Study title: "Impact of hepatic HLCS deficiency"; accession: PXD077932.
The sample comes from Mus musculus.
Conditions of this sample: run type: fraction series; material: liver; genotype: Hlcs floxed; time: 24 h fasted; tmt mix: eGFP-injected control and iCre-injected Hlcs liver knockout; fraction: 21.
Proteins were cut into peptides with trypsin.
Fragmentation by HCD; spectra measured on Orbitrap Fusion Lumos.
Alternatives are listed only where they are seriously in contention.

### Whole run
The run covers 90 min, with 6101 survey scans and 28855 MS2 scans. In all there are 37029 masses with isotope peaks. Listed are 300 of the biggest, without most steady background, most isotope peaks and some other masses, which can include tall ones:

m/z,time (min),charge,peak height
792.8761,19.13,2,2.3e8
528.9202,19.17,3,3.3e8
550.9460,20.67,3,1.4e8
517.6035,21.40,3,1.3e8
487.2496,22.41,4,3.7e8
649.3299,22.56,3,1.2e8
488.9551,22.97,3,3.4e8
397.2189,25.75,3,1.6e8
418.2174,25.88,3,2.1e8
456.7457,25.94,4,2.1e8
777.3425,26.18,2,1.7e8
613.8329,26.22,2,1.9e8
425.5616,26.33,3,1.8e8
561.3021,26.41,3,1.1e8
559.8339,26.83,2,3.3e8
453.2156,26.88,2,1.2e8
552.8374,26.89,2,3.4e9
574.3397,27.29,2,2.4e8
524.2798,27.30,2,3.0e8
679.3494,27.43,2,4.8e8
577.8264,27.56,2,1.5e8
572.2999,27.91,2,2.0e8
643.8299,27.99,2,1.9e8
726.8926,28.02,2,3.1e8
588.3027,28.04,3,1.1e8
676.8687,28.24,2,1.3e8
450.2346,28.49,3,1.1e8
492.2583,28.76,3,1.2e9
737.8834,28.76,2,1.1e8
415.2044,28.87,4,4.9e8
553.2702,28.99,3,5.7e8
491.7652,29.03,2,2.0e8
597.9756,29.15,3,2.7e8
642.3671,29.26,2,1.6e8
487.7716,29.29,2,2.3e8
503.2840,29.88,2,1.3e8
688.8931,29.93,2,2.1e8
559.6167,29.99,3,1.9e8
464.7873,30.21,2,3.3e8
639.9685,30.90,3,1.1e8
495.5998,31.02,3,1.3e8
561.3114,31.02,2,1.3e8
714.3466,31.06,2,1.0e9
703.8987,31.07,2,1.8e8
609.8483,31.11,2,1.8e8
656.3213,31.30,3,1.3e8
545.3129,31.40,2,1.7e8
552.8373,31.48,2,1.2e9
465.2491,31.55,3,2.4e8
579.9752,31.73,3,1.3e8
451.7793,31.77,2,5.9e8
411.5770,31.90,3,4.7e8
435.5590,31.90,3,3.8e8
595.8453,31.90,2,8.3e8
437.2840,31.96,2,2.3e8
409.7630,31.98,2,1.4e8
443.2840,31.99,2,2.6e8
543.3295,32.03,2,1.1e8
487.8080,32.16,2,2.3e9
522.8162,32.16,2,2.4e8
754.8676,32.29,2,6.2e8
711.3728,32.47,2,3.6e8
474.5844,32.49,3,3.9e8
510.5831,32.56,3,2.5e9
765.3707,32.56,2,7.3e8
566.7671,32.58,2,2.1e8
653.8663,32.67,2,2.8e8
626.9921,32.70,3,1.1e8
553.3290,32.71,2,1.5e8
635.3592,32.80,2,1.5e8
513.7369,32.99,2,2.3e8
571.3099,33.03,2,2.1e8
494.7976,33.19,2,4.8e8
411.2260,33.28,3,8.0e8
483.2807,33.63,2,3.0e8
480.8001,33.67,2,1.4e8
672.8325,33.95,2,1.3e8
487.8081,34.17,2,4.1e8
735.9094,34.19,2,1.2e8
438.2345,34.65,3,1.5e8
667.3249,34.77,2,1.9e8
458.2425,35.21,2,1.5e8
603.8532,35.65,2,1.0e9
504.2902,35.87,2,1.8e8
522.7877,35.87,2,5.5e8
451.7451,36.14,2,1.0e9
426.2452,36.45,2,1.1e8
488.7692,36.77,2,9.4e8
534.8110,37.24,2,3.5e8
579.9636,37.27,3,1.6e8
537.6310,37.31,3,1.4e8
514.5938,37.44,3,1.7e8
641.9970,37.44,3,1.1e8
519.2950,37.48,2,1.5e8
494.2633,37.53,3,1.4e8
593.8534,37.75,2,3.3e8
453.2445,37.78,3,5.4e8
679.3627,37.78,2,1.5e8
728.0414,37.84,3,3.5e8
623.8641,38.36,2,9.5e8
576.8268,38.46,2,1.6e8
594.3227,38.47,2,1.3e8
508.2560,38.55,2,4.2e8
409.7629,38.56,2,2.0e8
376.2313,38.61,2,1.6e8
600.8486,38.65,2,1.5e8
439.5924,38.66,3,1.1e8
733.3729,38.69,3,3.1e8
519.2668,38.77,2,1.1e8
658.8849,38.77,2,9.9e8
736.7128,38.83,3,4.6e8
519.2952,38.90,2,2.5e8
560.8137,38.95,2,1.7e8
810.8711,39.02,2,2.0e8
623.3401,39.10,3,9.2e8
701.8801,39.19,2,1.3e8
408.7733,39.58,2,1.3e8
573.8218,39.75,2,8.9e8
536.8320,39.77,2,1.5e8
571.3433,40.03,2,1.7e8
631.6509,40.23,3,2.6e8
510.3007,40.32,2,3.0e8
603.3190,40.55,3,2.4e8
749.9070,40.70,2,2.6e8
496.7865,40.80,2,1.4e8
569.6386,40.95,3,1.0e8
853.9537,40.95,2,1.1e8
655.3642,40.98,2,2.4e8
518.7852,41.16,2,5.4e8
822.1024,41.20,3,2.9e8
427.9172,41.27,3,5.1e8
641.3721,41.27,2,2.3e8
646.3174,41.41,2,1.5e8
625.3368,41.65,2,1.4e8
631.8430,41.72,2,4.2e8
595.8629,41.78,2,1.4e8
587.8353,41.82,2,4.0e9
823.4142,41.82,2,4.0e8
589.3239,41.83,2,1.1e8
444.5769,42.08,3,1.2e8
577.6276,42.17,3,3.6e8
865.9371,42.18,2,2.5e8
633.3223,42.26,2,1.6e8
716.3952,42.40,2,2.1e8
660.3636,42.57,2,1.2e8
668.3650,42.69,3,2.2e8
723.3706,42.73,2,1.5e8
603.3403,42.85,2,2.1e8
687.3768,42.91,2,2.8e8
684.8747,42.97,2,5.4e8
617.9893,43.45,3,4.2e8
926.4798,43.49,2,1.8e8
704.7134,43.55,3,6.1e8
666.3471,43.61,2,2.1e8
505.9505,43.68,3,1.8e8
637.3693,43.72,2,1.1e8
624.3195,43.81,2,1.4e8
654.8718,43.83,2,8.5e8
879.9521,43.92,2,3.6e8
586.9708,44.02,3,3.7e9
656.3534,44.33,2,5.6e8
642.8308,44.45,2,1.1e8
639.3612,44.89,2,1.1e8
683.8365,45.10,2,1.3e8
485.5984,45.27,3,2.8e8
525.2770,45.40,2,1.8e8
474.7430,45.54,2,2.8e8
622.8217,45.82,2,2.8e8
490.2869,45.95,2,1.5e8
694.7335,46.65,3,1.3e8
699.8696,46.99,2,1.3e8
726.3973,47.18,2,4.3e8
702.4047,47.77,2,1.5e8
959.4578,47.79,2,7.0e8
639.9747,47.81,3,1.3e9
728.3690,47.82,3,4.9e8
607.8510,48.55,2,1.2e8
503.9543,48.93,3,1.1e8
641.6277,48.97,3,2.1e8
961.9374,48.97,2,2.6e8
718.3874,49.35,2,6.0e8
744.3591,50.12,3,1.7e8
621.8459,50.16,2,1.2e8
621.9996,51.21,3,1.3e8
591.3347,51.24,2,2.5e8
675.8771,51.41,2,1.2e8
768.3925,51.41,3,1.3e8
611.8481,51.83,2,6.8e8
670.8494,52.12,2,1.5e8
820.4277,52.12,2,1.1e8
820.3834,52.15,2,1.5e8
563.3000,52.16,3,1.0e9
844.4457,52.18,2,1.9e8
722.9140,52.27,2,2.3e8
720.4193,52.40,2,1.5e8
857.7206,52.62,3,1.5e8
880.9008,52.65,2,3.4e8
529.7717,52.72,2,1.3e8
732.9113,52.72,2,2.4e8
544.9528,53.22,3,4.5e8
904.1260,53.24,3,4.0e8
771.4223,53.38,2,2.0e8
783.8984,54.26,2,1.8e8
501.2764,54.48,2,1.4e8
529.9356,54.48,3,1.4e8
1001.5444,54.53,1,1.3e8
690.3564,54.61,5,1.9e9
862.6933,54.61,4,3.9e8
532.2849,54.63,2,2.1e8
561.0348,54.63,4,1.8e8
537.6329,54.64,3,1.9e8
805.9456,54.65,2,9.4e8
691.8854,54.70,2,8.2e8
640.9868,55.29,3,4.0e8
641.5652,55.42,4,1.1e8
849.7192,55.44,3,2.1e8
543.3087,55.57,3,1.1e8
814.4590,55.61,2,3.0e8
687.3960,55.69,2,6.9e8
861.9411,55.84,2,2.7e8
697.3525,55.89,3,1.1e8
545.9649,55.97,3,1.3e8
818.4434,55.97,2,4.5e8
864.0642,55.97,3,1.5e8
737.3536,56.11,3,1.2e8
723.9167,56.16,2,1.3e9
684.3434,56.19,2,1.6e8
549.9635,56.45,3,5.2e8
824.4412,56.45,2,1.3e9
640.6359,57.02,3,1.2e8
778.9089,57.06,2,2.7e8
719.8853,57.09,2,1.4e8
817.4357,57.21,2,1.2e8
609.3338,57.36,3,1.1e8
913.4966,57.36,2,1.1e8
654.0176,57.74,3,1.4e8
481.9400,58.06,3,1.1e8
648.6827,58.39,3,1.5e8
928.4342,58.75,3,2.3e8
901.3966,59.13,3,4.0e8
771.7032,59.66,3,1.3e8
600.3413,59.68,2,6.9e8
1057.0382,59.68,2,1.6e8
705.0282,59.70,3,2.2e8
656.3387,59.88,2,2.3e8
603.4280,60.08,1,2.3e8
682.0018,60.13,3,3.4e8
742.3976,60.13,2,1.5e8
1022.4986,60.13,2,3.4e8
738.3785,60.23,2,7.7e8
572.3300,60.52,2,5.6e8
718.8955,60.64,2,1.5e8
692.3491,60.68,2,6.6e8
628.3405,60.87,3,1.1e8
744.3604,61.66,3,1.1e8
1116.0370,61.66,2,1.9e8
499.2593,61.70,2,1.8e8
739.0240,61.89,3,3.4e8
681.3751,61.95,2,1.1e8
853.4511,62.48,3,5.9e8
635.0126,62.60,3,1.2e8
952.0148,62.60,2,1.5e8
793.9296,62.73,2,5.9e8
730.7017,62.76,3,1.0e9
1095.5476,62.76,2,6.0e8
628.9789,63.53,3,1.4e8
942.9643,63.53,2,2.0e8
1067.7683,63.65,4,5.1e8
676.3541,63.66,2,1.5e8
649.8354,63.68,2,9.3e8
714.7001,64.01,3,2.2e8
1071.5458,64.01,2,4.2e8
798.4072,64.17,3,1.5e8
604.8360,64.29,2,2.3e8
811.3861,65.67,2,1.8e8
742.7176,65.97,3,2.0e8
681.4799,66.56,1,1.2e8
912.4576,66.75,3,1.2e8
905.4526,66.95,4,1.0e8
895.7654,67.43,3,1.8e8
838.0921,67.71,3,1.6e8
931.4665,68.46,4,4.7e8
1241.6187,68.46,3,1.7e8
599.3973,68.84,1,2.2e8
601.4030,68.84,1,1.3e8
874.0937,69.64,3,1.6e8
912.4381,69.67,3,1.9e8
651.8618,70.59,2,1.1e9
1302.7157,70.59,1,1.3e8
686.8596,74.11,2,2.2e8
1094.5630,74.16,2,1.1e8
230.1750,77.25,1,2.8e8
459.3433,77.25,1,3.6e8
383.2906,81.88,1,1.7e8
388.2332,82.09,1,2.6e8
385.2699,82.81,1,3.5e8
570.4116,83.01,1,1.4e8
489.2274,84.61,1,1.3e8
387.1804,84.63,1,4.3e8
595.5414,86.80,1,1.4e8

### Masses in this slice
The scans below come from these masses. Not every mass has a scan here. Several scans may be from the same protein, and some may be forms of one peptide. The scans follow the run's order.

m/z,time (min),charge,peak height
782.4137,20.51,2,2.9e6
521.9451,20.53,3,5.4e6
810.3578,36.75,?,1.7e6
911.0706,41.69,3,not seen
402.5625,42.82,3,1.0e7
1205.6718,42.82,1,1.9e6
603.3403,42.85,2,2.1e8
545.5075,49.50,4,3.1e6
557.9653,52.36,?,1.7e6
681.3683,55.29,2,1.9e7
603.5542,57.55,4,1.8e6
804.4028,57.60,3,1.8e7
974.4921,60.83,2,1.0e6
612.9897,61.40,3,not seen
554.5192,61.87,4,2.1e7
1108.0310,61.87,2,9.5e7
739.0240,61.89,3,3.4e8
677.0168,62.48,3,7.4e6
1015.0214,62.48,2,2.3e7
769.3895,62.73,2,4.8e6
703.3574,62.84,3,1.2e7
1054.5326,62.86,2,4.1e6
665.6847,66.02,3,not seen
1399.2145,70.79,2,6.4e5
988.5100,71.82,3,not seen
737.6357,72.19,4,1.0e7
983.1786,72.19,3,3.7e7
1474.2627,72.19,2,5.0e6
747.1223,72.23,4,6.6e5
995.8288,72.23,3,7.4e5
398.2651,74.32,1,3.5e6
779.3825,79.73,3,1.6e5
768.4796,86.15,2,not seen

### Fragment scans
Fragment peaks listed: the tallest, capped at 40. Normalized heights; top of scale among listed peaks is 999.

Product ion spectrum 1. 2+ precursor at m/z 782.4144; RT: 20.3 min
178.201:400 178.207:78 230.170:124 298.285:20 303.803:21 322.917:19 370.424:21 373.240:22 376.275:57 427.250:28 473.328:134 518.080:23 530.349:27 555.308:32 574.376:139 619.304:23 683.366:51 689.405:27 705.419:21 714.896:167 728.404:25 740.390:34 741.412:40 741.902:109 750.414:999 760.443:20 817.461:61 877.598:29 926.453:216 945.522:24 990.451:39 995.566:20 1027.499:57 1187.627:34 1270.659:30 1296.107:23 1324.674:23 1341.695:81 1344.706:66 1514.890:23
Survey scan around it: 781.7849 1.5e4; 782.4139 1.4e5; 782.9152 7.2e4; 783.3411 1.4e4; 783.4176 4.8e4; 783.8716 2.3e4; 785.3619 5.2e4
Peak assignments:
| m/z | ion |
|---|---|
| 230.170 | intact tag |
| 376.275 | y1 |
| 427.250 | b2-CH4SO |
| 473.328 | y2 |
| 555.308 | b3-CH4SO |
| 574.376 | y3 |
| 619.304 | b3 |
| 683.366 | b4-CH4SO |
| 689.405 | y4 |
| 740.390 | b5-CH4SO |
| 750.414 | precursor-CH4SO++ |
| 760.443 | y5 |
| 817.461 | y6 |
| 926.453 | b7-CH4SO |
| 945.522 | y7 |
| 990.451 | b7 |
| 1027.499 | b8-CH4SO |
| 1187.627 | y9 |
Top candidate: [TMT6plex]-M[Oxidation]NQQGADTPK[TMT6plex], 99%
From: SEC14-like protein 2 (Sec14l2, Q99J08)

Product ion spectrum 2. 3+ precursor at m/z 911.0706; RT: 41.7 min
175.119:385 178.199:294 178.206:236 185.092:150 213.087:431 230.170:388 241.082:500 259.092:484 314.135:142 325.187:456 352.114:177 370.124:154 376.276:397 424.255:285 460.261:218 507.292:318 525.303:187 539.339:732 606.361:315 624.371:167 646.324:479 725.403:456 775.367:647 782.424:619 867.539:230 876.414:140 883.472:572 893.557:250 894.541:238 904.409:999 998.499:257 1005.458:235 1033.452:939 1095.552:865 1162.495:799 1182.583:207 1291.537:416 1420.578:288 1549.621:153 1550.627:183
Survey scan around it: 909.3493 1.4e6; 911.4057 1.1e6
Peak assignments:
| m/z | ion |
|---|---|
| 185.092 | internal-SP |
| 213.087 | internal-PD |
| 230.170 | intact tag |
| 241.082 | internal-EE-H2O |
| 259.092 | internal-EE |
| 314.135 | internal-ESP |
| 376.276 | y1 |
| 460.261 | b2 |
| 539.339 | y2 |
| 646.324 | b4 |
| 725.403 | y4 |
| 775.367 | b5 |
| 782.424 | y5 |
| 876.414 | a6 |
| 883.472 | y6 |
| 904.409 | b6 |
| 998.499 | y7 |
| 1005.458 | a7 |
| 1033.452 | b7 |
| 1095.552 | y8 |
| 1162.495 | b8 |
| 1182.583 | y9 |
| 1291.537 | b9 |
| 1420.578 | b10 |
| 1549.621 | b11 |
| 1550.627 | b11 isotope |
Top candidate: [TMT6plex]-TEGEEEEEEEESPDTGGEYK[TMT6plex], 99%
From: X-ray repair cross-complementing protein 6 (Xrcc6, P23475)

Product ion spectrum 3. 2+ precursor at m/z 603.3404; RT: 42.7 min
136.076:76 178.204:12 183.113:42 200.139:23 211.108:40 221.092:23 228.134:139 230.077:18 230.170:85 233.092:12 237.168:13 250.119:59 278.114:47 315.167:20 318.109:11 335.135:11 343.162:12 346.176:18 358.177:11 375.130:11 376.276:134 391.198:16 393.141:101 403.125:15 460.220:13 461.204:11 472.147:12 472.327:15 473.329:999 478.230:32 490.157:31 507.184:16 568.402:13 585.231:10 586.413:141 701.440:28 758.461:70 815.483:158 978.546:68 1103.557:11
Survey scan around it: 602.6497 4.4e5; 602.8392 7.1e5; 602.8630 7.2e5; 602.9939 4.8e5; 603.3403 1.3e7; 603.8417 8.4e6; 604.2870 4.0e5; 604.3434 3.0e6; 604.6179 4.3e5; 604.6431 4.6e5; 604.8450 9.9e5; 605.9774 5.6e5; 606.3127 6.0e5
Peak assignments:
| m/z | ion |
|---|---|
| 136.076 | imm(Y) |
| 200.139 | a2 |
| 211.108 | b2-NH3 |
| 221.092 | internal-YG |
| 228.134 | b2 |
| 230.077 | internal-GGD |
| 230.170 | intact tag |
| 250.119 | internal-NY-CO |
| 278.114 | internal-NY |
| 335.135 | internal-NYG |
| 343.162 | internal-GGDI |
| 376.276 | y1 |
| 391.198 | b3 |
| 393.141 | internal-YGGD |
| 473.329 | y2 |
| 568.402 | y3-H2O |
| 586.413 | y3 |
| 701.440 | y4 |
| 758.461 | y5 |
| 815.483 | y6 |
| 978.546 | y7 |
Top candidate: INYGGDIPK[TMT6plex], 99%
From: SEC14-like protein 2 (Sec14l2, Q99J08)

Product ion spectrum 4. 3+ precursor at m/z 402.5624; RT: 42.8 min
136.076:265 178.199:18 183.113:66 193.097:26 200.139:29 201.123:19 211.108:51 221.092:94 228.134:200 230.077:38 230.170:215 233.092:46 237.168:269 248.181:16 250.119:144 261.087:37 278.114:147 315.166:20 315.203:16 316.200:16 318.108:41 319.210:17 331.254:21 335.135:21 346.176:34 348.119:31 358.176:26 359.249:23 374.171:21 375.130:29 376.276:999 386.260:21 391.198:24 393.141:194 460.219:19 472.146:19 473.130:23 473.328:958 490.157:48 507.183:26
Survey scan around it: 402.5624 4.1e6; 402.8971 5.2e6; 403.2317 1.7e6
The same neutral mass as scan 3, in a different charge state and at about the same time. Recurring here: scan 3's b2, b3, y1 and y2.
Peak assignments:
| m/z | ion |
|---|---|
| 136.076 | imm(Y) |
| 193.097 | internal-YG-CO |
| 200.139 | a2 |
| 211.108 | b2-NH3 |
| 221.092 | internal-YG |
| 228.134 | b2 |
| 230.077 | internal-GGD |
| 230.170 | intact tag |
| 237.168 | y2++ |
| 250.119 | internal-NY-CO |
| 278.114 | internal-NY |
| 335.135 | internal-NYG |
| 359.249 | y1-NH3 |
| 374.171 | b3-NH3 |
| 376.276 | y1 |
| 391.198 | b3 |
| 393.141 | internal-YGGD |
| 473.328 | y2 |
Top candidate: INYGGDIPK[TMT6plex], 95%
From: SEC14-like protein 2 (Sec14l2, Q99J08)

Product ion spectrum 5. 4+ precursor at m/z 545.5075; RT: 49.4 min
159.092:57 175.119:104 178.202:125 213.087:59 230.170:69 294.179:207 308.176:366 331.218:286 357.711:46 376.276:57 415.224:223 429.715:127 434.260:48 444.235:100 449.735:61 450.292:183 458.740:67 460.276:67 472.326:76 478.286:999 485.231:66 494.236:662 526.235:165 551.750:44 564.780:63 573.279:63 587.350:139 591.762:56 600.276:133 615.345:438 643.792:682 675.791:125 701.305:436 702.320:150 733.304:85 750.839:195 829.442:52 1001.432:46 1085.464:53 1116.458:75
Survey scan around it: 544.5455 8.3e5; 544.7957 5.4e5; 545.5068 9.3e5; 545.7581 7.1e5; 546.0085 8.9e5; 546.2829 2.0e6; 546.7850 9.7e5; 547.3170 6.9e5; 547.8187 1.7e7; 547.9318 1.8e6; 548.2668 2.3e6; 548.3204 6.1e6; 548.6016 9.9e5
Peak assignments:
| m/z | ion |
|---|---|
| 159.092 | imm(W) |
| 175.119 | y1 |
| 213.087 | internal-PD |
| 230.170 | intact tag |
| 308.176 | b3++ |
| 331.218 | b1 |
| 357.711 | b4++ |
| 415.224 | b5++ |
| 444.235 | y3-CH4SO |
| 449.735 | b6-H2O++ |
| 450.292 | a2 |
| 458.740 | b6++ |
| 460.276 | b2-H2O |
| 478.286 | b2 |
| 494.236 | y7-CH4SO++ |
| 526.235 | y7++ |
| 564.780 | b8++ |
| 573.279 | y4-CH4SO |
| 587.350 | a3 |
| 615.345 | b3 |
| 643.792 | y10-CH4SO++ |
| 675.791 | y10++ |
| 701.305 | y11-CH4SO++ |
| 702.320 | y5-CH4SO |
| 733.304 | y11++ |
| 829.442 | b5 |
Top candidate: [TMT6plex]-TFHVDSPDEREEWM[Oxidation]R, 99%
From: RAC-beta serine/threonine-protein kinase (Akt2, Q60823)

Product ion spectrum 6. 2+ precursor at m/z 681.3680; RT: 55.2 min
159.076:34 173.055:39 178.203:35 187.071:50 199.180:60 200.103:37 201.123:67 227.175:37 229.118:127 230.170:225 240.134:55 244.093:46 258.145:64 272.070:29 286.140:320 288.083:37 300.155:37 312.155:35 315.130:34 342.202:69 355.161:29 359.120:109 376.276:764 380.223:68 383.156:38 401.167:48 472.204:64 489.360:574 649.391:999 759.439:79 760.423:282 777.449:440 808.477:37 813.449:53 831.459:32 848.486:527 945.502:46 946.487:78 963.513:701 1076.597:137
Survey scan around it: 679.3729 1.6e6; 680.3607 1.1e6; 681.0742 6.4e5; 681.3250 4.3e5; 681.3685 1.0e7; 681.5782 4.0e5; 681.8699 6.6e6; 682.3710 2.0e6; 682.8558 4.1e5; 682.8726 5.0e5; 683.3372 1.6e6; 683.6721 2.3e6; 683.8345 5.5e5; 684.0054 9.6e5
Peak assignments:
| m/z | ion |
|---|---|
| 159.076 | internal-DA-CO |
| 173.055 | b2 |
| 187.071 | internal-DA |
| 199.180 | internal-IL-CO |
| 200.103 | internal-AQ |
| 201.123 | internal-DI-CO |
| 227.175 | internal-IL |
| 229.118 | internal-DI |
| 230.170 | intact tag |
| 258.145 | a3 |
| 286.140 | b3 |
| 300.155 | internal-LDA |
| 315.130 | internal-DAQ |
| 342.202 | internal-DIL |
| 376.276 | y1 |
| 489.360 | y2 |
| 649.391 | y3 |
| 759.439 | y4-H2O |
| 760.423 | y4-NH3 |
| 777.449 | y4 |
| 831.459 | y5-NH3 |
| 848.486 | y5 |
| 945.502 | y6-H2O |
| 946.487 | y6-NH3 |
| 963.513 | y6 |
| 1076.597 | y7 |
Top candidate: GDILDAQC[Carbamidomethyl]LK[TMT6plex], 99%
From: NADPH-dependent 3-keto-steroid reductase Hsd3b5 (Hsd3b5, Q61694) (or a close relative)

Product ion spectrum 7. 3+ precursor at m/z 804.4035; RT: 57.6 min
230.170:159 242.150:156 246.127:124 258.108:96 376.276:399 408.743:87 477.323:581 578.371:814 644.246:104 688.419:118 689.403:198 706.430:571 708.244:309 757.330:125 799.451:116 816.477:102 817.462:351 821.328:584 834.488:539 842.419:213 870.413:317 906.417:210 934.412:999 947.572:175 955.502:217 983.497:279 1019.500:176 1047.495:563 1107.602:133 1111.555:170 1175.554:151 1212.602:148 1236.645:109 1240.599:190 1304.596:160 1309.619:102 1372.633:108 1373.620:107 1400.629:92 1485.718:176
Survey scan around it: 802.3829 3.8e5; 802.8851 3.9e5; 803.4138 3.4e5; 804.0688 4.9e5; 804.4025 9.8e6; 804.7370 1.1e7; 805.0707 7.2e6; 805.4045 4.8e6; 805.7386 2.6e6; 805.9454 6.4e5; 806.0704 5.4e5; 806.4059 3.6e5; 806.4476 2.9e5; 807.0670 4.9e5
Peak assignments:
| m/z | ion |
|---|---|
| 230.170 | intact tag |
| 242.150 | internal-LQ |
| 258.108 | internal-QE |
| 376.276 | y1 |
| 408.743 | y5-H2O++ |
| 477.323 | y2 |
| 578.371 | y3 |
| 644.246 | b5-CH4SO |
| 688.419 | y4-H2O |
| 689.403 | y4-NH3 |
| 706.430 | y4 |
| 708.244 | b5 |
| 757.330 | b6-CH4SO |
| 816.477 | y5-H2O |
| 817.462 | y5-NH3 |
| 821.328 | b6 |
| 834.488 | y5 |
| 870.413 | b7-CH4SO |
| 906.417 | a7 |
| 934.412 | b7 |
| 947.572 | y6 |
| 983.497 | b8-CH4SO |
| 1019.500 | a8 |
| 1047.495 | b8 |
| 1107.602 | y7 |
| 1111.555 | b9-CH4SO |
| 1175.554 | b9 |
| 1236.645 | y8 |
| 1240.599 | b10-CH4SO |
| 1304.596 | b10 |
| 1400.629 | b11-CH4SO |
Top candidate: M[Oxidation]RDC[Carbamidomethyl]ELLLQEC[Carbamidomethyl]IQQTTK[TMT6plex], 99%
From: SEC14-like protein 2 (Sec14l2, Q99J08)

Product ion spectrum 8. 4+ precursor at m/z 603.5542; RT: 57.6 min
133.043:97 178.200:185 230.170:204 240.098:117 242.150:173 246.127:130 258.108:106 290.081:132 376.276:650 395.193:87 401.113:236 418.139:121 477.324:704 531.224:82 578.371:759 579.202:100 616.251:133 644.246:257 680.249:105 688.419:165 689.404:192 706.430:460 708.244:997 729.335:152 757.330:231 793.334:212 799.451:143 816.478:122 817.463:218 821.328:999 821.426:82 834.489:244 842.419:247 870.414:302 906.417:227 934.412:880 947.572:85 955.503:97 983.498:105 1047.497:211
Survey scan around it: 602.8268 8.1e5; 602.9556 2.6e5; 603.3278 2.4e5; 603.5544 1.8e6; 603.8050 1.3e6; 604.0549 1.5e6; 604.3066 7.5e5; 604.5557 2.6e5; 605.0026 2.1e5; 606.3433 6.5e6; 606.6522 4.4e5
Same neutral mass as scan 7, in a different charge state and at about the same time. The peaks in common include scan 7's b7, b8, y1, y2, y3, y4, y5 and y6.
Peak assignments:
| m/z | ion |
|---|---|
| 133.043 | imm(C(cam)) |
| 230.170 | intact tag |
| 240.098 | internal-QE-H2O |
| 242.150 | internal-LQ |
| 258.108 | internal-QE |
| 290.081 | internal-C[Carbamidomethyl]E |
| 376.276 | y1 |
| 418.139 | internal-QEC[Carbamidomethyl] |
| 477.324 | y2 |
| 531.224 | internal-LQEC[Carbamidomethyl] |
| 578.371 | y3 |
| 579.202 | b4 |
| 644.246 | b5-CH4SO |
| 680.249 | a5 |
| 688.419 | y4-H2O |
| 689.404 | y4-NH3 |
| 706.430 | y4 |
| 708.244 | b5 |
| 757.330 | b6-CH4SO |
| 793.334 | a6 |
| 816.478 | y5-H2O |
| 817.463 | y5-NH3 |
| 821.328 | b6 |
| 834.489 | y5 |
| 870.414 | b7-CH4SO |
| 906.417 | a7 |
| 934.412 | b7 |
| 947.572 | y6 |
| 983.498 | b8-CH4SO |
| 1047.497 | b8 |
Top candidate: M[Oxidation]RDC[Carbamidomethyl]ELLLQEC[Carbamidomethyl]IQQTTK[TMT6plex], 99%
From: SEC14-like protein 2 (Sec14l2, Q99J08)

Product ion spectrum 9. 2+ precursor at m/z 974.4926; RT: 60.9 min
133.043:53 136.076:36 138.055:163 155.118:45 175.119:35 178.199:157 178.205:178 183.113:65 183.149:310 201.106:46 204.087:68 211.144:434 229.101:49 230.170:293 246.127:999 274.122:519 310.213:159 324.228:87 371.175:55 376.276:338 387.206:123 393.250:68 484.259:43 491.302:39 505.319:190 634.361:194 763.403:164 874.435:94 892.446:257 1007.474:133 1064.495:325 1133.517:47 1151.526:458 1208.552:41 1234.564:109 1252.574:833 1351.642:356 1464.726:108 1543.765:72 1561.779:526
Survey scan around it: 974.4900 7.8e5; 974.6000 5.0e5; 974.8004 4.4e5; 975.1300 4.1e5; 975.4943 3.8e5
Peak assignments:
| m/z | ion |
|---|---|
| 133.043 | a1 |
| 183.149 | internal-LP-CO |
| 211.144 | internal-LP |
| 230.170 | intact tag |
| 246.127 | a2 |
| 274.122 | b2 |
| 310.213 | internal-PLV |
| 324.228 | internal-ILP |
| 376.276 | y1 |
| 387.206 | b3 |
| 484.259 | b4 |
| 505.319 | y2 |
| 634.361 | y3 |
| 763.403 | y4 |
| 874.435 | y5-H2O |
| 892.446 | y5 |
| 1007.474 | y6 |
| 1064.495 | y7 |
| 1133.517 | y8-H2O |
| 1151.526 | y8 |
| 1234.564 | y9-H2O |
| 1252.574 | y9 |
| 1351.642 | y10 |
| 1464.726 | y11 |
| 1543.765 | y12-H2O |
| 1561.779 | y12 |
Top candidate: C[Carbamidomethyl]ILPLVTSGDEEEEK[TMT6plex], 99%
From: Endoplasmic reticulum lectin 1 (Erlec1, Q8VEH8)

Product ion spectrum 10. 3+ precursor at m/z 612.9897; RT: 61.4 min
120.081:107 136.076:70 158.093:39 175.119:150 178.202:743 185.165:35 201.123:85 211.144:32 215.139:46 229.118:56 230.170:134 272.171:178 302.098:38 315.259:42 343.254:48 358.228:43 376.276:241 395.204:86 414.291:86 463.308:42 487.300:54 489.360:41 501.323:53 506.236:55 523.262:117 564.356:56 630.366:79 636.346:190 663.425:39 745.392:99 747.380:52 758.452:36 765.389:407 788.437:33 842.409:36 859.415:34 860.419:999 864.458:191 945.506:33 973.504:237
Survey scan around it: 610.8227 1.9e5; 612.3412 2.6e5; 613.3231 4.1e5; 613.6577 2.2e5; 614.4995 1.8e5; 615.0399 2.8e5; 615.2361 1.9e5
Peak assignments:
| m/z | ion |
|---|---|
| 136.076 | imm(Y) |
| 158.093 | y1-NH3 |
| 175.119 | y1 |
| 201.123 | internal-DL-CO |
| 229.118 | internal-DL |
| 230.170 | intact tag |
| 315.259 | a1 |
| 343.254 | b1 |
| 395.204 | y3 |
| 414.291 | b2 |
| 501.323 | b3 |
| 506.236 | y4-NH3 |
| 523.262 | y4 |
| 630.366 | b4 |
| 636.346 | y5 |
| 745.392 | b5 |
| 747.380 | y6-H2O |
| 765.389 | y6 |
| 842.409 | b6-H2O |
| 860.419 | b6 |
| 864.458 | y7 |
| 945.506 | a7 |
| 973.504 | b7 |
Top candidate: [TMT6plex]-IASEDDLVEIQGYR, 99%
From: Mitofusin-1 (Mfn1, Q811U4)

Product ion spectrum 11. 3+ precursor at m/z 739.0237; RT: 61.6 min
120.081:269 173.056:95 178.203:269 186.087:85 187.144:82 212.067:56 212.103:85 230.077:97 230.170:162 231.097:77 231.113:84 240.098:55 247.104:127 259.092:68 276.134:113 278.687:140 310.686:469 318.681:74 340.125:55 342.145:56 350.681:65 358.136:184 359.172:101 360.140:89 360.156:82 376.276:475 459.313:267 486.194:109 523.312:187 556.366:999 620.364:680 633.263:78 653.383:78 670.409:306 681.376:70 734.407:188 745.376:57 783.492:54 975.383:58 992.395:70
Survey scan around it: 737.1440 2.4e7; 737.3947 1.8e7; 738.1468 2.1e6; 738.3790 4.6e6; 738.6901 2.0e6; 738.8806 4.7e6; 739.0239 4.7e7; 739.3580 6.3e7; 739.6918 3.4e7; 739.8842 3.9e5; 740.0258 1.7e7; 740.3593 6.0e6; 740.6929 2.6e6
Peak assignments:
| m/z | ion |
|---|---|
| 120.081 | imm(F) |
| 173.056 | b2 |
| 186.087 | internal-GQ |
| 212.067 | b3-H2O |
| 212.103 | internal-NP |
| 230.077 | b3 |
| 230.170 | intact tag |
| 231.097 | internal-TE |
| 259.092 | internal-EE |
| 276.134 | internal-QF |
| 278.687 | y3-CH4SO++ |
| 310.686 | y3++ |
| 340.125 | b4-H2O |
| 358.136 | b4 |
| 360.140 | internal-TEE |
| 376.276 | y1 |
| 459.313 | y2-CH4SO |
| 486.194 | b5 |
| 523.312 | y2 |
| 556.366 | y3-CH4SO |
| 620.364 | y3 |
| 633.263 | b6 |
| 670.409 | y4-CH4SO |
| 734.407 | y4 |
| 783.492 | y5-CH4SO |
| 992.395 | b9 |
Top candidate: DGGQQFTEEFQTLNPM[Oxidation]K[TMT6plex], 99%
From: Maleylacetoacetate isomerase (Gstz1, Q9WVL0)

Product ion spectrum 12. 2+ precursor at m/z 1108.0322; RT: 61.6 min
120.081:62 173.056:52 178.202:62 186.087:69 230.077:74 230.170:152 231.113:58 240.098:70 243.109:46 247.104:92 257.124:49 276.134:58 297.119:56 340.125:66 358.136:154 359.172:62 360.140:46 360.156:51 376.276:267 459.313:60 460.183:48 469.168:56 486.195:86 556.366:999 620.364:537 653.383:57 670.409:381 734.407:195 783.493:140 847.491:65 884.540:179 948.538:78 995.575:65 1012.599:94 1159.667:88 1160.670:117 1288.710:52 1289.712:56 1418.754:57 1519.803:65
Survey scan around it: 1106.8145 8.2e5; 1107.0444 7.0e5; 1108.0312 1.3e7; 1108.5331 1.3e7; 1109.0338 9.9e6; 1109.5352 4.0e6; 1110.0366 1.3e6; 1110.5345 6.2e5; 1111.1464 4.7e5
Same neutral mass as scan 11, in a different charge state and at about the same time. Recurring here: scan 11's b2, b3, b4, b5, y1, y3 and y4.
Peak assignments:
| m/z | ion |
|---|---|
| 120.081 | imm(F) |
| 173.056 | b2 |
| 230.077 | b3 |
| 230.170 | intact tag |
| 243.109 | internal-GGQ |
| 340.125 | b4-H2O |
| 358.136 | b4 |
| 360.140 | internal-TEE |
| 376.276 | y1 |
| 459.313 | y2-CH4SO |
| 469.168 | b5-NH3 |
| 486.195 | b5 |
| 556.366 | y3-CH4SO |
| 620.364 | y3 |
| 670.409 | y4-CH4SO |
| 734.407 | y4 |
| 783.493 | y5-CH4SO |
| 847.491 | y5 |
| 884.540 | y6-CH4SO |
| 948.538 | y6 |
| 1012.599 | y7-CH4SO |
| 1159.667 | y8-CH4SO |
| 1160.670 | y8-CH4SO isotope |
| 1288.710 | y9-CH4SO |
| 1289.712 | y9-CH4SO isotope |
Top candidate: DGGQQFTEEFQTLNPM[Oxidation]K[TMT6plex], 95%
From: Maleylacetoacetate isomerase (Gstz1, Q9WVL0)

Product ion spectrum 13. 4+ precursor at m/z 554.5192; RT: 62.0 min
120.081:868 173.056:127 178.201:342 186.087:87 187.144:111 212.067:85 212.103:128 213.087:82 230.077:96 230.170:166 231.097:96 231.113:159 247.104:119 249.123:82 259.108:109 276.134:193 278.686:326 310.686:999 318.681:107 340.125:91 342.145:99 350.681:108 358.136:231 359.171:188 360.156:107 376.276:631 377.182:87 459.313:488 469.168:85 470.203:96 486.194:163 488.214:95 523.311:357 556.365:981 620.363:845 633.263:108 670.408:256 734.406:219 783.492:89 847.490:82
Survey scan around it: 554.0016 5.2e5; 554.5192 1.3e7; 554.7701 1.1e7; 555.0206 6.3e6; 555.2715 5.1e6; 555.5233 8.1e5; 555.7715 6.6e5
Same neutral mass as scan 11, in a different charge state and at about the same time. The peaks in common include that scan's b4, b5, b6, y1, y2, y3, y3++ and y4.
Peak assignments:
| m/z | ion |
|---|---|
| 120.081 | imm(F) |
| 173.056 | b2 |
| 186.087 | internal-GQ |
| 212.067 | b3-H2O |
| 212.103 | internal-NP |
| 213.087 | internal-TE-H2O |
| 230.077 | b3 |
| 230.170 | intact tag |
| 231.097 | internal-TE |
| 231.113 | internal-FT-H2O |
| 249.123 | internal-FT |
| 276.134 | internal-QF |
| 278.686 | y3-CH4SO++ |
| 310.686 | y3++ |
| 340.125 | b4-H2O |
| 358.136 | b4 |
| 359.171 | internal-QFT-H2O |
| 376.276 | y1 |
| 377.182 | internal-QFT |
| 459.313 | y2-CH4SO |
| 469.168 | b5-NH3 |
| 486.194 | b5 |
| 523.311 | y2 |
| 556.365 | y3-CH4SO |
| 620.363 | y3 |
| 633.263 | b6 |
| 670.408 | y4-CH4SO |
| 734.406 | y4 |
| 783.492 | y5-CH4SO |
| 847.490 | y5 |
Top candidate: DGGQQFTEEFQTLNPM[Oxidation]K[TMT6plex], 98%
From: Maleylacetoacetate isomerase (Gstz1, Q9WVL0)

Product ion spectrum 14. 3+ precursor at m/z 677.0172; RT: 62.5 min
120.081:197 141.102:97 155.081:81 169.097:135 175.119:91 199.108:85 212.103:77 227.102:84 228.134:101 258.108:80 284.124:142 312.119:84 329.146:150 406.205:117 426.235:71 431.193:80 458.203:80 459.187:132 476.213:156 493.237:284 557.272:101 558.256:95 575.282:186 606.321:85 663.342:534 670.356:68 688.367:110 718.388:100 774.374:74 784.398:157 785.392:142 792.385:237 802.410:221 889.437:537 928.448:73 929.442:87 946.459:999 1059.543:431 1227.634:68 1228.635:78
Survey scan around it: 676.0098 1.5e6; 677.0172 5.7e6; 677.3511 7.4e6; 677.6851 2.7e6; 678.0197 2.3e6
Peak assignments:
| m/z | ion |
|---|---|
| 120.081 | imm(F) |
| 141.102 | internal-PA-CO |
| 155.081 | internal-GP |
| 169.097 | internal-PA |
| 175.119 | y1 |
| 199.108 | internal-PE-CO |
| 212.103 | internal-NP |
| 227.102 | internal-PE |
| 228.134 | internal-LN |
| 258.108 | b2 |
| 284.124 | internal-GPE |
| 312.119 | b3-NH3 |
| 329.146 | b3 |
| 406.205 | y4 |
| 458.203 | b4-H2O |
| 459.187 | b4-NH3 |
| 476.213 | b4 |
| 493.237 | y5 |
| 557.272 | b5-H2O |
| 558.256 | b5-NH3 |
| 575.282 | b5 |
| 606.321 | y6 |
| 663.342 | y7 |
| 670.356 | b6-H2O |
| 688.367 | b6 |
| 774.374 | y8-H2O |
| 784.398 | b7-H2O |
| 792.385 | y8 |
| 802.410 | b7 |
| 889.437 | y9 |
| 928.448 | y10-H2O |
| 946.459 | y10 |
| 1059.543 | y11 |
| 1227.634 | y13 |
| 1228.635 | y13 isotope |
Top candidate: QEAFVLNPAIGPEGLSGSSR, 99%
From: Glucokinase regulatory protein (Gckr, Q91X44)

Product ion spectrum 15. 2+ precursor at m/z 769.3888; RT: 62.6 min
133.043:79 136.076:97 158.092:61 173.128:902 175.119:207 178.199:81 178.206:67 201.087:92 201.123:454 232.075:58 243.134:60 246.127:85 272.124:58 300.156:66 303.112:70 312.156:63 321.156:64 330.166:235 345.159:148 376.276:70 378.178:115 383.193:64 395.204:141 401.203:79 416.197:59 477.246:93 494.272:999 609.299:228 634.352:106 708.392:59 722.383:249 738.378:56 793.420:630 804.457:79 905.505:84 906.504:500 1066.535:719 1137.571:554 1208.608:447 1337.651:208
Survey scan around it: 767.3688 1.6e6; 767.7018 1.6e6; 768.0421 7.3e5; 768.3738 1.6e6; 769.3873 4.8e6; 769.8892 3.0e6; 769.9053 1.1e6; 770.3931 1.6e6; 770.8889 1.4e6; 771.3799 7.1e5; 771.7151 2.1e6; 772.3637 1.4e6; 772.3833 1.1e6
Peak assignments:
| m/z | ion |
|---|---|
| 133.043 | imm(C(cam)) |
| 136.076 | imm(Y) |
| 158.092 | y1-NH3 |
| 173.128 | a2 |
| 175.119 | y1 |
| 201.087 | internal-EA |
| 201.123 | b2 |
| 232.075 | internal-AC[Carbamidomethyl] |
| 243.134 | internal-LE |
| 272.124 | internal-EAA |
| 300.156 | internal-ALD |
| 303.112 | internal-AAC[Carbamidomethyl] |
| 312.156 | b3-H2O |
| 321.156 | y2-NH3 |
| 330.166 | b3 |
| 345.159 | internal-AC[Carbamidomethyl]L |
| 378.178 | y3-NH3 |
| 383.193 | b4-H2O |
| 395.204 | y3 |
| 401.203 | b4 |
| 416.197 | internal-AAC[Carbamidomethyl]L |
| 477.246 | y4-NH3 |
| 494.272 | y4 |
| 609.299 | y5 |
| 722.383 | y6 |
| 793.420 | y7 |
| 906.504 | y8 |
| 1066.535 | y9 |
| 1137.571 | y10 |
| 1208.608 | y11 |
| 1337.651 | y12 |
Top candidate: SLEAAC[Carbamidomethyl]LALDVGYR, 99%
From: Aldo-keto reductase family 1 member C13 (Akr1c13, Q8VC28)

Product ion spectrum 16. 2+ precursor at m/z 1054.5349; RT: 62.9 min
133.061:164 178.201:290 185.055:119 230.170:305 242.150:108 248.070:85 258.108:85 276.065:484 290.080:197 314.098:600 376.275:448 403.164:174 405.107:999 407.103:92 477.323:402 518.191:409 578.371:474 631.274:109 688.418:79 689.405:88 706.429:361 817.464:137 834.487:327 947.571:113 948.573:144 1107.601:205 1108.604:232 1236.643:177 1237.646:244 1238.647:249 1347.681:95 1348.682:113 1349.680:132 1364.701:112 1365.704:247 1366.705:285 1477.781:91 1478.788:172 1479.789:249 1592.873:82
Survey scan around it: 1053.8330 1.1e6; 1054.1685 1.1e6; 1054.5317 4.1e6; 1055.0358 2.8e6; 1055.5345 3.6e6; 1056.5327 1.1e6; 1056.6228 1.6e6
Relative to scan 8, this peptide measures about 303.13 Da lighter. Recurring here: scan 8's y1, y2, y3, y4, y5 and y6. Moved by the same mass: scan 8's b4 to 276.065 (b2 here), b5 to 405.107 (b3 here), b6 to 518.191 (b4 here), b7 to 631.274 (b5 here).
Peak assignments:
| m/z | ion |
|---|---|
| 230.170 | intact tag |
| 242.150 | internal-LQ |
| 248.070 | a2 |
| 258.108 | internal-QE |
| 276.065 | b2 |
| 290.080 | internal-C[Carbamidomethyl]E |
| 376.275 | y1 |
| 403.164 | internal-C[Carbamidomethyl]EL |
| 405.107 | b3 |
| 477.323 | y2 |
| 518.191 | b4 |
| 578.371 | y3 |
| 631.274 | b5 |
| 688.418 | y4-H2O |
| 689.405 | y4-NH3 |
| 706.429 | y4 |
| 817.464 | y5-NH3 |
| 834.487 | y5 |
| 947.571 | y6 |
| 1107.601 | y7 |
| 1108.604 | y7 isotope |
| 1236.643 | y8 |
| 1237.646 | y8 isotope |
| 1238.647 | y8 2nd isotope |
| 1347.681 | y9-NH3 |
| 1348.682 | y9-NH3 isotope |
| 1349.680 | y9-NH3 2nd isotope |
| 1364.701 | y9 |
| 1477.781 | y10 |
Top candidate: DC[Carbamidomethyl]ELLLQEC[Carbamidomethyl]IQQTTK[TMT6plex], 99%
From: SEC14-like protein 2 (Sec14l2, Q99J08)

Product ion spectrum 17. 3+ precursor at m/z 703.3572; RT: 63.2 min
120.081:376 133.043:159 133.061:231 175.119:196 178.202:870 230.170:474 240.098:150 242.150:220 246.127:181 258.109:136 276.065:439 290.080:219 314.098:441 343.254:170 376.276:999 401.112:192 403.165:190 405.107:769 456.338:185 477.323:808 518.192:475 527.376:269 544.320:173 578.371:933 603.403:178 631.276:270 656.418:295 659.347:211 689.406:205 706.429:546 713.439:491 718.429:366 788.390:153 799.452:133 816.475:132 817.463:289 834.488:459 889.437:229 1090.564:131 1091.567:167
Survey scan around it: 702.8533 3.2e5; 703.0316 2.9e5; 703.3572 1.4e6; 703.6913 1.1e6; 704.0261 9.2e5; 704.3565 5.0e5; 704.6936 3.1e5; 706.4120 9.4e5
The same neutral mass as scan 16, at another charge and at about the same time. Recurring here: scan 16's b3, b4, b5, y1, y2, y3, y4 and y5.
Peak assignments:
| m/z | ion |
|---|---|
| 133.043 | imm(C(cam)) |
| 230.170 | intact tag |
| 240.098 | internal-QE-H2O |
| 242.150 | internal-LQ |
| 258.109 | internal-QE |
| 276.065 | b2 |
| 290.080 | internal-C[Carbamidomethyl]E |
| 376.276 | y1 |
| 403.165 | internal-C[Carbamidomethyl]EL |
| 405.107 | b3 |
| 477.323 | y2 |
| 518.192 | b4 |
| 578.371 | y3 |
| 631.276 | b5 |
| 689.406 | y4-NH3 |
| 706.429 | y4 |
| 816.475 | y5-H2O |
| 817.463 | y5-NH3 |
| 834.488 | y5 |
Top candidate: DC[Carbamidomethyl]ELLLQEC[Carbamidomethyl]IQQTTK[TMT6plex], 99%
From: SEC14-like protein 2 (Sec14l2, Q99J08)

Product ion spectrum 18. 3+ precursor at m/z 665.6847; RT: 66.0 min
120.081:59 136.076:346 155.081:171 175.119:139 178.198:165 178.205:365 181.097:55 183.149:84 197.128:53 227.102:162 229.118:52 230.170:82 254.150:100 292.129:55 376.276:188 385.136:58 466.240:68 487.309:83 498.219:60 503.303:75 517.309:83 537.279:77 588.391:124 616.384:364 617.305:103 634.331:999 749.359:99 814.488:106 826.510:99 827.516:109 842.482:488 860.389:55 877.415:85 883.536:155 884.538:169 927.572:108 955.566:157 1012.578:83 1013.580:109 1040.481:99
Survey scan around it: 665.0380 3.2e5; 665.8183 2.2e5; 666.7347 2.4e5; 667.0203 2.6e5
Peak assignments: nothing assigned
Top candidate: unknown

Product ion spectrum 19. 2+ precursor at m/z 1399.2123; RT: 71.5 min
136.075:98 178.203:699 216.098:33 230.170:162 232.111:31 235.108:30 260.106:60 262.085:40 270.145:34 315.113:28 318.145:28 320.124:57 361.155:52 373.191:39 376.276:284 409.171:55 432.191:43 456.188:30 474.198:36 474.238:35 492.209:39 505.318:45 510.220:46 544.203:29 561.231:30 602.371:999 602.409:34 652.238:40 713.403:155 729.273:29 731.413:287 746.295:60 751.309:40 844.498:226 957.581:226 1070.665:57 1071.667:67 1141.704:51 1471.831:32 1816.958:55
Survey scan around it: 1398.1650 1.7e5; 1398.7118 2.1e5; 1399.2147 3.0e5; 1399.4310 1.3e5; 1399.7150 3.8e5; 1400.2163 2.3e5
Peak assignments: nothing assigned
Top candidate: unassigned

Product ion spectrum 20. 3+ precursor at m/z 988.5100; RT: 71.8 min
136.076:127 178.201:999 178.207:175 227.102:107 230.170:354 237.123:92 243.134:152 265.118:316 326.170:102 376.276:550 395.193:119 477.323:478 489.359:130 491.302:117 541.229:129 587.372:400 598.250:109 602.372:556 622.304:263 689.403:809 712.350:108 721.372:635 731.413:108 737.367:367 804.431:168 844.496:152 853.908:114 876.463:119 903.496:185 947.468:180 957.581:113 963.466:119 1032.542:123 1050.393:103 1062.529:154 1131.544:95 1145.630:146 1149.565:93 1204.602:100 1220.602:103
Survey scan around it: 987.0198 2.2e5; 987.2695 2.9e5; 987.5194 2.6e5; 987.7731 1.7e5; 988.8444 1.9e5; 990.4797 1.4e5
Peak assignments:
| m/z | ion |
|---|---|
| 136.076 | imm(Y) |
| 230.170 | intact tag |
| 243.134 | internal-EI |
| 376.276 | y1 |
| 477.323 | y2 |
| 622.304 | b3 |
| 689.403 | y4 |
| 721.372 | b4 |
| 804.431 | y5 |
| 903.496 | y6 |
| 963.466 | b6 |
| 1032.542 | y7 |
| 1062.529 | b7 |
| 1131.544 | b8-H2O |
| 1145.630 | y8 |
| 1149.565 | b8 |
| 1220.602 | b9 |
Top candidate: [TMT6plex]-DNYVP[Oxidation]EVSALDQEIIEVDPDTK[TMT6plex], 65%; else something else, 35%
From: Small ribosomal subunit protein eS17 (Rps17, P63276), if the peptide is right

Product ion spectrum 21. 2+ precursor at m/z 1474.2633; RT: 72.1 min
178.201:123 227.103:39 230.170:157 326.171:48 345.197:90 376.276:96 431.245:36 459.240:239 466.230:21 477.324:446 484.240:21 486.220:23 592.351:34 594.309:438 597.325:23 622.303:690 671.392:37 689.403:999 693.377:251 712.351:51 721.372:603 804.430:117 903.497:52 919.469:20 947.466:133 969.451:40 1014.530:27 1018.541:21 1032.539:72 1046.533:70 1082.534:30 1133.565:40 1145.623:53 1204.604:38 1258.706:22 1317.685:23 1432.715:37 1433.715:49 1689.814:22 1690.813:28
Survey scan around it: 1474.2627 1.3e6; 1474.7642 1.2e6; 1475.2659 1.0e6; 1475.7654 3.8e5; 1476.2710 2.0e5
Peak assignments:
| m/z | ion |
|---|---|
| 227.103 | internal-PE |
| 230.170 | intact tag |
| 326.171 | internal-VPE |
| 345.197 | b1 |
| 376.276 | y1 |
| 431.245 | a2 |
| 459.240 | b2 |
| 477.324 | y2 |
| 484.240 | internal-PEVSA |
| 486.220 | internal-LDQE |
| 592.351 | y3 |
| 594.309 | a3 |
| 597.325 | internal-PEVSAL |
| 622.303 | b3 |
| 671.392 | y4-H2O |
| 689.403 | y4 |
| 693.377 | a4 |
| 721.372 | b4 |
| 804.430 | y5 |
| 903.497 | y6 |
| 919.469 | a6 |
| 947.466 | b6 |
| 1014.530 | y7-H2O |
| 1018.541 | a7 |
| 1032.539 | y7 |
| 1046.533 | b7 |
| 1133.565 | b8 |
| 1145.623 | y8 |
| 1204.604 | b9 |
| 1258.706 | y9 |
| 1317.685 | b10 |
| 1432.715 | b11 |
| 1433.715 | b11 isotope |
| 1689.814 | b13 |
| 1690.813 | b13 isotope |
Top candidate: [TMT6plex]-DNYVPEVSALDQEIIEVDPDTK[TMT6plex], 99%
From: Small ribosomal subunit protein eS17 (Rps17, P63276)

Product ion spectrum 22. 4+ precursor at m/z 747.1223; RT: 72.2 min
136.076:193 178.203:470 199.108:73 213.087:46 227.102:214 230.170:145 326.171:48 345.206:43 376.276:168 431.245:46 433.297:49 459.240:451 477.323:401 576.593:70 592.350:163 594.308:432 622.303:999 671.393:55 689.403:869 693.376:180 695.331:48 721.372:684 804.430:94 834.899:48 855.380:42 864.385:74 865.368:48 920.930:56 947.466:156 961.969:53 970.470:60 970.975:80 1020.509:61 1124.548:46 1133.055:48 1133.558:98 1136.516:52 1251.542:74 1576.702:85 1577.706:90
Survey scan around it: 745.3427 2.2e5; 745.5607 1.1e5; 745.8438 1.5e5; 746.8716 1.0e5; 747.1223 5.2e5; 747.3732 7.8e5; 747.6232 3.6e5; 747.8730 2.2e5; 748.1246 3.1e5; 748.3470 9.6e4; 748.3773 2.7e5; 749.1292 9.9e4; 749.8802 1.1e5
Against scan 21, the neutral mass is about 37.95 Da heavier. Recurring here: scan 21's b4, b6, b8, y1, y2, y3, y4 and y5.
Peak assignments:
| m/z | ion |
|---|---|
| 136.076 | imm(Y) |
| 199.108 | internal-PE-CO |
| 213.087 | internal-DP |
| 227.102 | internal-PE |
| 230.170 | intact tag |
| 326.171 | internal-VPE |
| 345.206 | y4++ |
| 376.276 | y1 |
| 431.245 | a2 |
| 459.240 | b2 |
| 477.323 | y2 |
| 592.350 | y3 |
| 594.308 | a3 |
| 622.303 | b3 |
| 671.393 | y4-H2O |
| 689.403 | y4 |
| 693.376 | a4 |
| 721.372 | b4 |
| 804.430 | y5 |
| 834.899 | y12++ |
| 947.466 | b6 |
| 970.470 | y15++ |
| 970.975 | y15++ isotope |
| 1124.548 | y18-NH3++ |
| 1133.055 | y18++ |
| 1133.558 | b8 |
Top candidate: [TMT6plex]-DNYVPEVSALDQEIIEVDPDTK[TMT6plex] and a calcium ion in place of two protons (+37.947 Da), position not fixed by the fragments, 90%
From: Small ribosomal subunit protein eS17 (Rps17, P63276)

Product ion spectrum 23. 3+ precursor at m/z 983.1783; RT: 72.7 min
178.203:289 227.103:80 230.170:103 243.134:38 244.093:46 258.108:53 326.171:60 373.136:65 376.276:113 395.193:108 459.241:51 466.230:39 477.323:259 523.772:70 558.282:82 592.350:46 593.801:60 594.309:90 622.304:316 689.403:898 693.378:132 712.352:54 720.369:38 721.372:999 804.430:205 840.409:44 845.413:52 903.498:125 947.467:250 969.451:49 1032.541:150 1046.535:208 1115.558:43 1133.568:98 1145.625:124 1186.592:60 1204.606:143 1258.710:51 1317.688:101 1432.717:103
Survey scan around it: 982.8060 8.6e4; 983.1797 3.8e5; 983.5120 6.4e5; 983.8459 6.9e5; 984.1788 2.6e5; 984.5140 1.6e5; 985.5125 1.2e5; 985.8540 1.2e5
The same neutral mass as scan 21, in a different charge state. The peaks in common include scan 21's y2, y3, y4, y5, y6, y7, y8 and y9.
Peak assignments:
| m/z | ion |
|---|---|
| 227.103 | internal-PE |
| 230.170 | intact tag |
| 243.134 | internal-EI |
| 244.093 | internal-DQ |
| 258.108 | internal-QE |
| 326.171 | internal-VPE |
| 373.136 | internal-DQE |
| 376.276 | y1 |
| 459.241 | b2 |
| 477.323 | y2 |
| 592.350 | y3 |
| 594.309 | a3 |
| 622.304 | b3 |
| 689.403 | y4 |
| 693.378 | a4 |
| 721.372 | b4 |
| 804.430 | y5 |
| 903.498 | y6 |
| 947.467 | b6 |
| 1032.541 | y7 |
| 1046.535 | b7 |
| 1115.558 | b8-H2O |
| 1133.568 | b8 |
| 1145.625 | y8 |
| 1186.592 | b9-H2O |
| 1204.606 | b9 |
| 1258.710 | y9 |
| 1317.688 | b10 |
| 1432.717 | b11 |
Top candidate: [TMT6plex]-DNYVPEVSALDQEIIEVDPDTK[TMT6plex], 99%
From: Small ribosomal subunit protein eS17 (Rps17, P63276)

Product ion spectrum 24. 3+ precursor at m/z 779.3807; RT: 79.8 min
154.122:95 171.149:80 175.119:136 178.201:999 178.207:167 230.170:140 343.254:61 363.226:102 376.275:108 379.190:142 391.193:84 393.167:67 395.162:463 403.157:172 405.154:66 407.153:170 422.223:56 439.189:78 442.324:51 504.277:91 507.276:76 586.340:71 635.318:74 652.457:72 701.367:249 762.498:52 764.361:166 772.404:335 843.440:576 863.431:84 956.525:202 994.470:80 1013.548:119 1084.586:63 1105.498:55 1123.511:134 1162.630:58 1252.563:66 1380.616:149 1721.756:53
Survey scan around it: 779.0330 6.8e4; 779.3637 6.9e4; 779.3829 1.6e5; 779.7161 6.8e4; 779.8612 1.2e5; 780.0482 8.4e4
Peak assignments:
| m/z | ion |
|---|---|
| 175.119 | y1 |
| 230.170 | intact tag |
| 391.193 | y3 |
| 504.277 | y4 |
| 586.340 | b3 |
| 635.318 | y5 |
| 701.367 | b4 |
| 764.361 | y6 |
| 772.404 | b5 |
| 843.440 | b6 |
| 863.431 | y7 |
| 956.525 | b7 |
| 994.470 | y8 |
| 1013.548 | b8 |
| 1084.586 | b9 |
| 1105.498 | y9-H2O |
| 1123.511 | y9 |
| 1252.563 | y10 |
| 1380.616 | y12 |
Top candidate: [TMT6plex]-EQVDAALGAEEMVEMLTDR, 99%
From: Dynactin subunit 1 (Dctn1, O08788)

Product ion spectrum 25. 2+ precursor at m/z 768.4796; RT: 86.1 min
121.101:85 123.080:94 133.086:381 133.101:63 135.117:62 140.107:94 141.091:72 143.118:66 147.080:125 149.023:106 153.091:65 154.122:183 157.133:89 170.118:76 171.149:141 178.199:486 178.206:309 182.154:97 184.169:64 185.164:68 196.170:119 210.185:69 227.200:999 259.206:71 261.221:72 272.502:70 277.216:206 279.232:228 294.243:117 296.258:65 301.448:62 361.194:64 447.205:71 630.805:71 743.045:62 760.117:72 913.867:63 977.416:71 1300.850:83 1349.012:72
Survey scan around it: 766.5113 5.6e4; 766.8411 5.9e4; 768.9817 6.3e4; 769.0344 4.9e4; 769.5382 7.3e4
Peak assignments: nothing assigned
Top candidate: not identified

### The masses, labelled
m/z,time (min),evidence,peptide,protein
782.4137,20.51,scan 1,[TMT6plex]-M[Oxidation]NQQGADTPK[TMT6plex],Sec14l2
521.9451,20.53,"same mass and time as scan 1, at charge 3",[TMT6plex]-M[Oxidation]NQQGADTPK[TMT6plex],Sec14l2
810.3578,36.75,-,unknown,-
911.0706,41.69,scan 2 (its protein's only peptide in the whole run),[TMT6plex]-TEGEEEEEEEESPDTGGEYK[TMT6plex],Xrcc6 (rests on one peptide)
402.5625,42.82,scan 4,INYGGDIPK[TMT6plex],Sec14l2
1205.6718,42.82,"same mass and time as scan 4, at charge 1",INYGGDIPK[TMT6plex],Sec14l2
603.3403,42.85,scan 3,INYGGDIPK[TMT6plex],Sec14l2
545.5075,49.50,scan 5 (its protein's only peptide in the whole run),[TMT6plex]-TFHVDSPDEREEWM[Oxidation]R,Akt2 (rests on one peptide)
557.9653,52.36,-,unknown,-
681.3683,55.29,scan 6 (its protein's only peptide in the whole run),GDILDAQC[Carbamidomethyl]LK[TMT6plex],Hsd3b5 (or a close relative) (rests on one peptide)
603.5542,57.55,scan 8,M[Oxidation]RDC[Carbamidomethyl]ELLLQEC[Carbamidomethyl]IQQTTK[TMT6plex],Sec14l2
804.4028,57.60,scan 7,M[Oxidation]RDC[Carbamidomethyl]ELLLQEC[Carbamidomethyl]IQQTTK[TMT6plex],Sec14l2
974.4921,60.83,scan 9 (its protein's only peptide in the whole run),C[Carbamidomethyl]ILPLVTSGDEEEEK[TMT6plex],Erlec1 (rests on one peptide)
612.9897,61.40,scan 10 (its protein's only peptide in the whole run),[TMT6plex]-IASEDDLVEIQGYR,Mfn1 (rests on one peptide)
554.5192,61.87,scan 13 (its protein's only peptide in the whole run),DGGQQFTEEFQTLNPM[Oxidation]K[TMT6plex],Gstz1 (rests on one peptide)
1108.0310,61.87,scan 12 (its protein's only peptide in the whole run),DGGQQFTEEFQTLNPM[Oxidation]K[TMT6plex],Gstz1 (rests on one peptide)
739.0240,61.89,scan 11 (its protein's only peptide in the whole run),DGGQQFTEEFQTLNPM[Oxidation]K[TMT6plex],Gstz1 (rests on one peptide)
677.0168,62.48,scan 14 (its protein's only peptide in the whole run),QEAFVLNPAIGPEGLSGSSR,Gckr (rests on one peptide)
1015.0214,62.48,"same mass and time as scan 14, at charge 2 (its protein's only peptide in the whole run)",QEAFVLNPAIGPEGLSGSSR,Gckr (rests on one peptide)
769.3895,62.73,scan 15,SLEAAC[Carbamidomethyl]LALDVGYR,Akr1c13
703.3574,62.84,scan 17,DC[Carbamidomethyl]ELLLQEC[Carbamidomethyl]IQQTTK[TMT6plex],Sec14l2
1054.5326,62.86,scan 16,DC[Carbamidomethyl]ELLLQEC[Carbamidomethyl]IQQTTK[TMT6plex],Sec14l2
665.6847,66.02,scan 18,unknown,-
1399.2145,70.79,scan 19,unknown,-
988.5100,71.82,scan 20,[TMT6plex]-DNYVP[Oxidation]EVSALDQEIIEVDPDTK[TMT6plex] (uncertain),"Rps17, if the peptide is right"
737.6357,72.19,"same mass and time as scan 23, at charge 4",[TMT6plex]-DNYVPEVSALDQEIIEVDPDTK[TMT6plex],Rps17
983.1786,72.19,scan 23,[TMT6plex]-DNYVPEVSALDQEIIEVDPDTK[TMT6plex],Rps17
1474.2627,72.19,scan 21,[TMT6plex]-DNYVPEVSALDQEIIEVDPDTK[TMT6plex],Rps17
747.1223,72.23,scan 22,"[TMT6plex]-DNYVPEVSALDQEIIEVDPDTK[TMT6plex] plus a calcium ion in place of two protons (+37.947 Da), site not determined",Rps17
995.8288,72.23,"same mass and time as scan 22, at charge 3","[TMT6plex]-DNYVPEVSALDQEIIEVDPDTK[TMT6plex] plus a calcium ion in place of two protons (+37.947 Da), site not determined",Rps17
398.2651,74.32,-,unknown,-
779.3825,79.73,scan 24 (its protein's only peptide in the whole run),[TMT6plex]-EQVDAALGAEEMVEMLTDR,Dctn1 (rests on one peptide)
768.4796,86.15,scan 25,unknown,-

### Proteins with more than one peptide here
- Scans 1, 3, 4, 7, 8, 16 and 17: 4 peptides of SEC14-like protein 2 (Sec14l2, Q99J08). These scans cover residues 125-141, 258-266 and 394-403 of its 403 residues.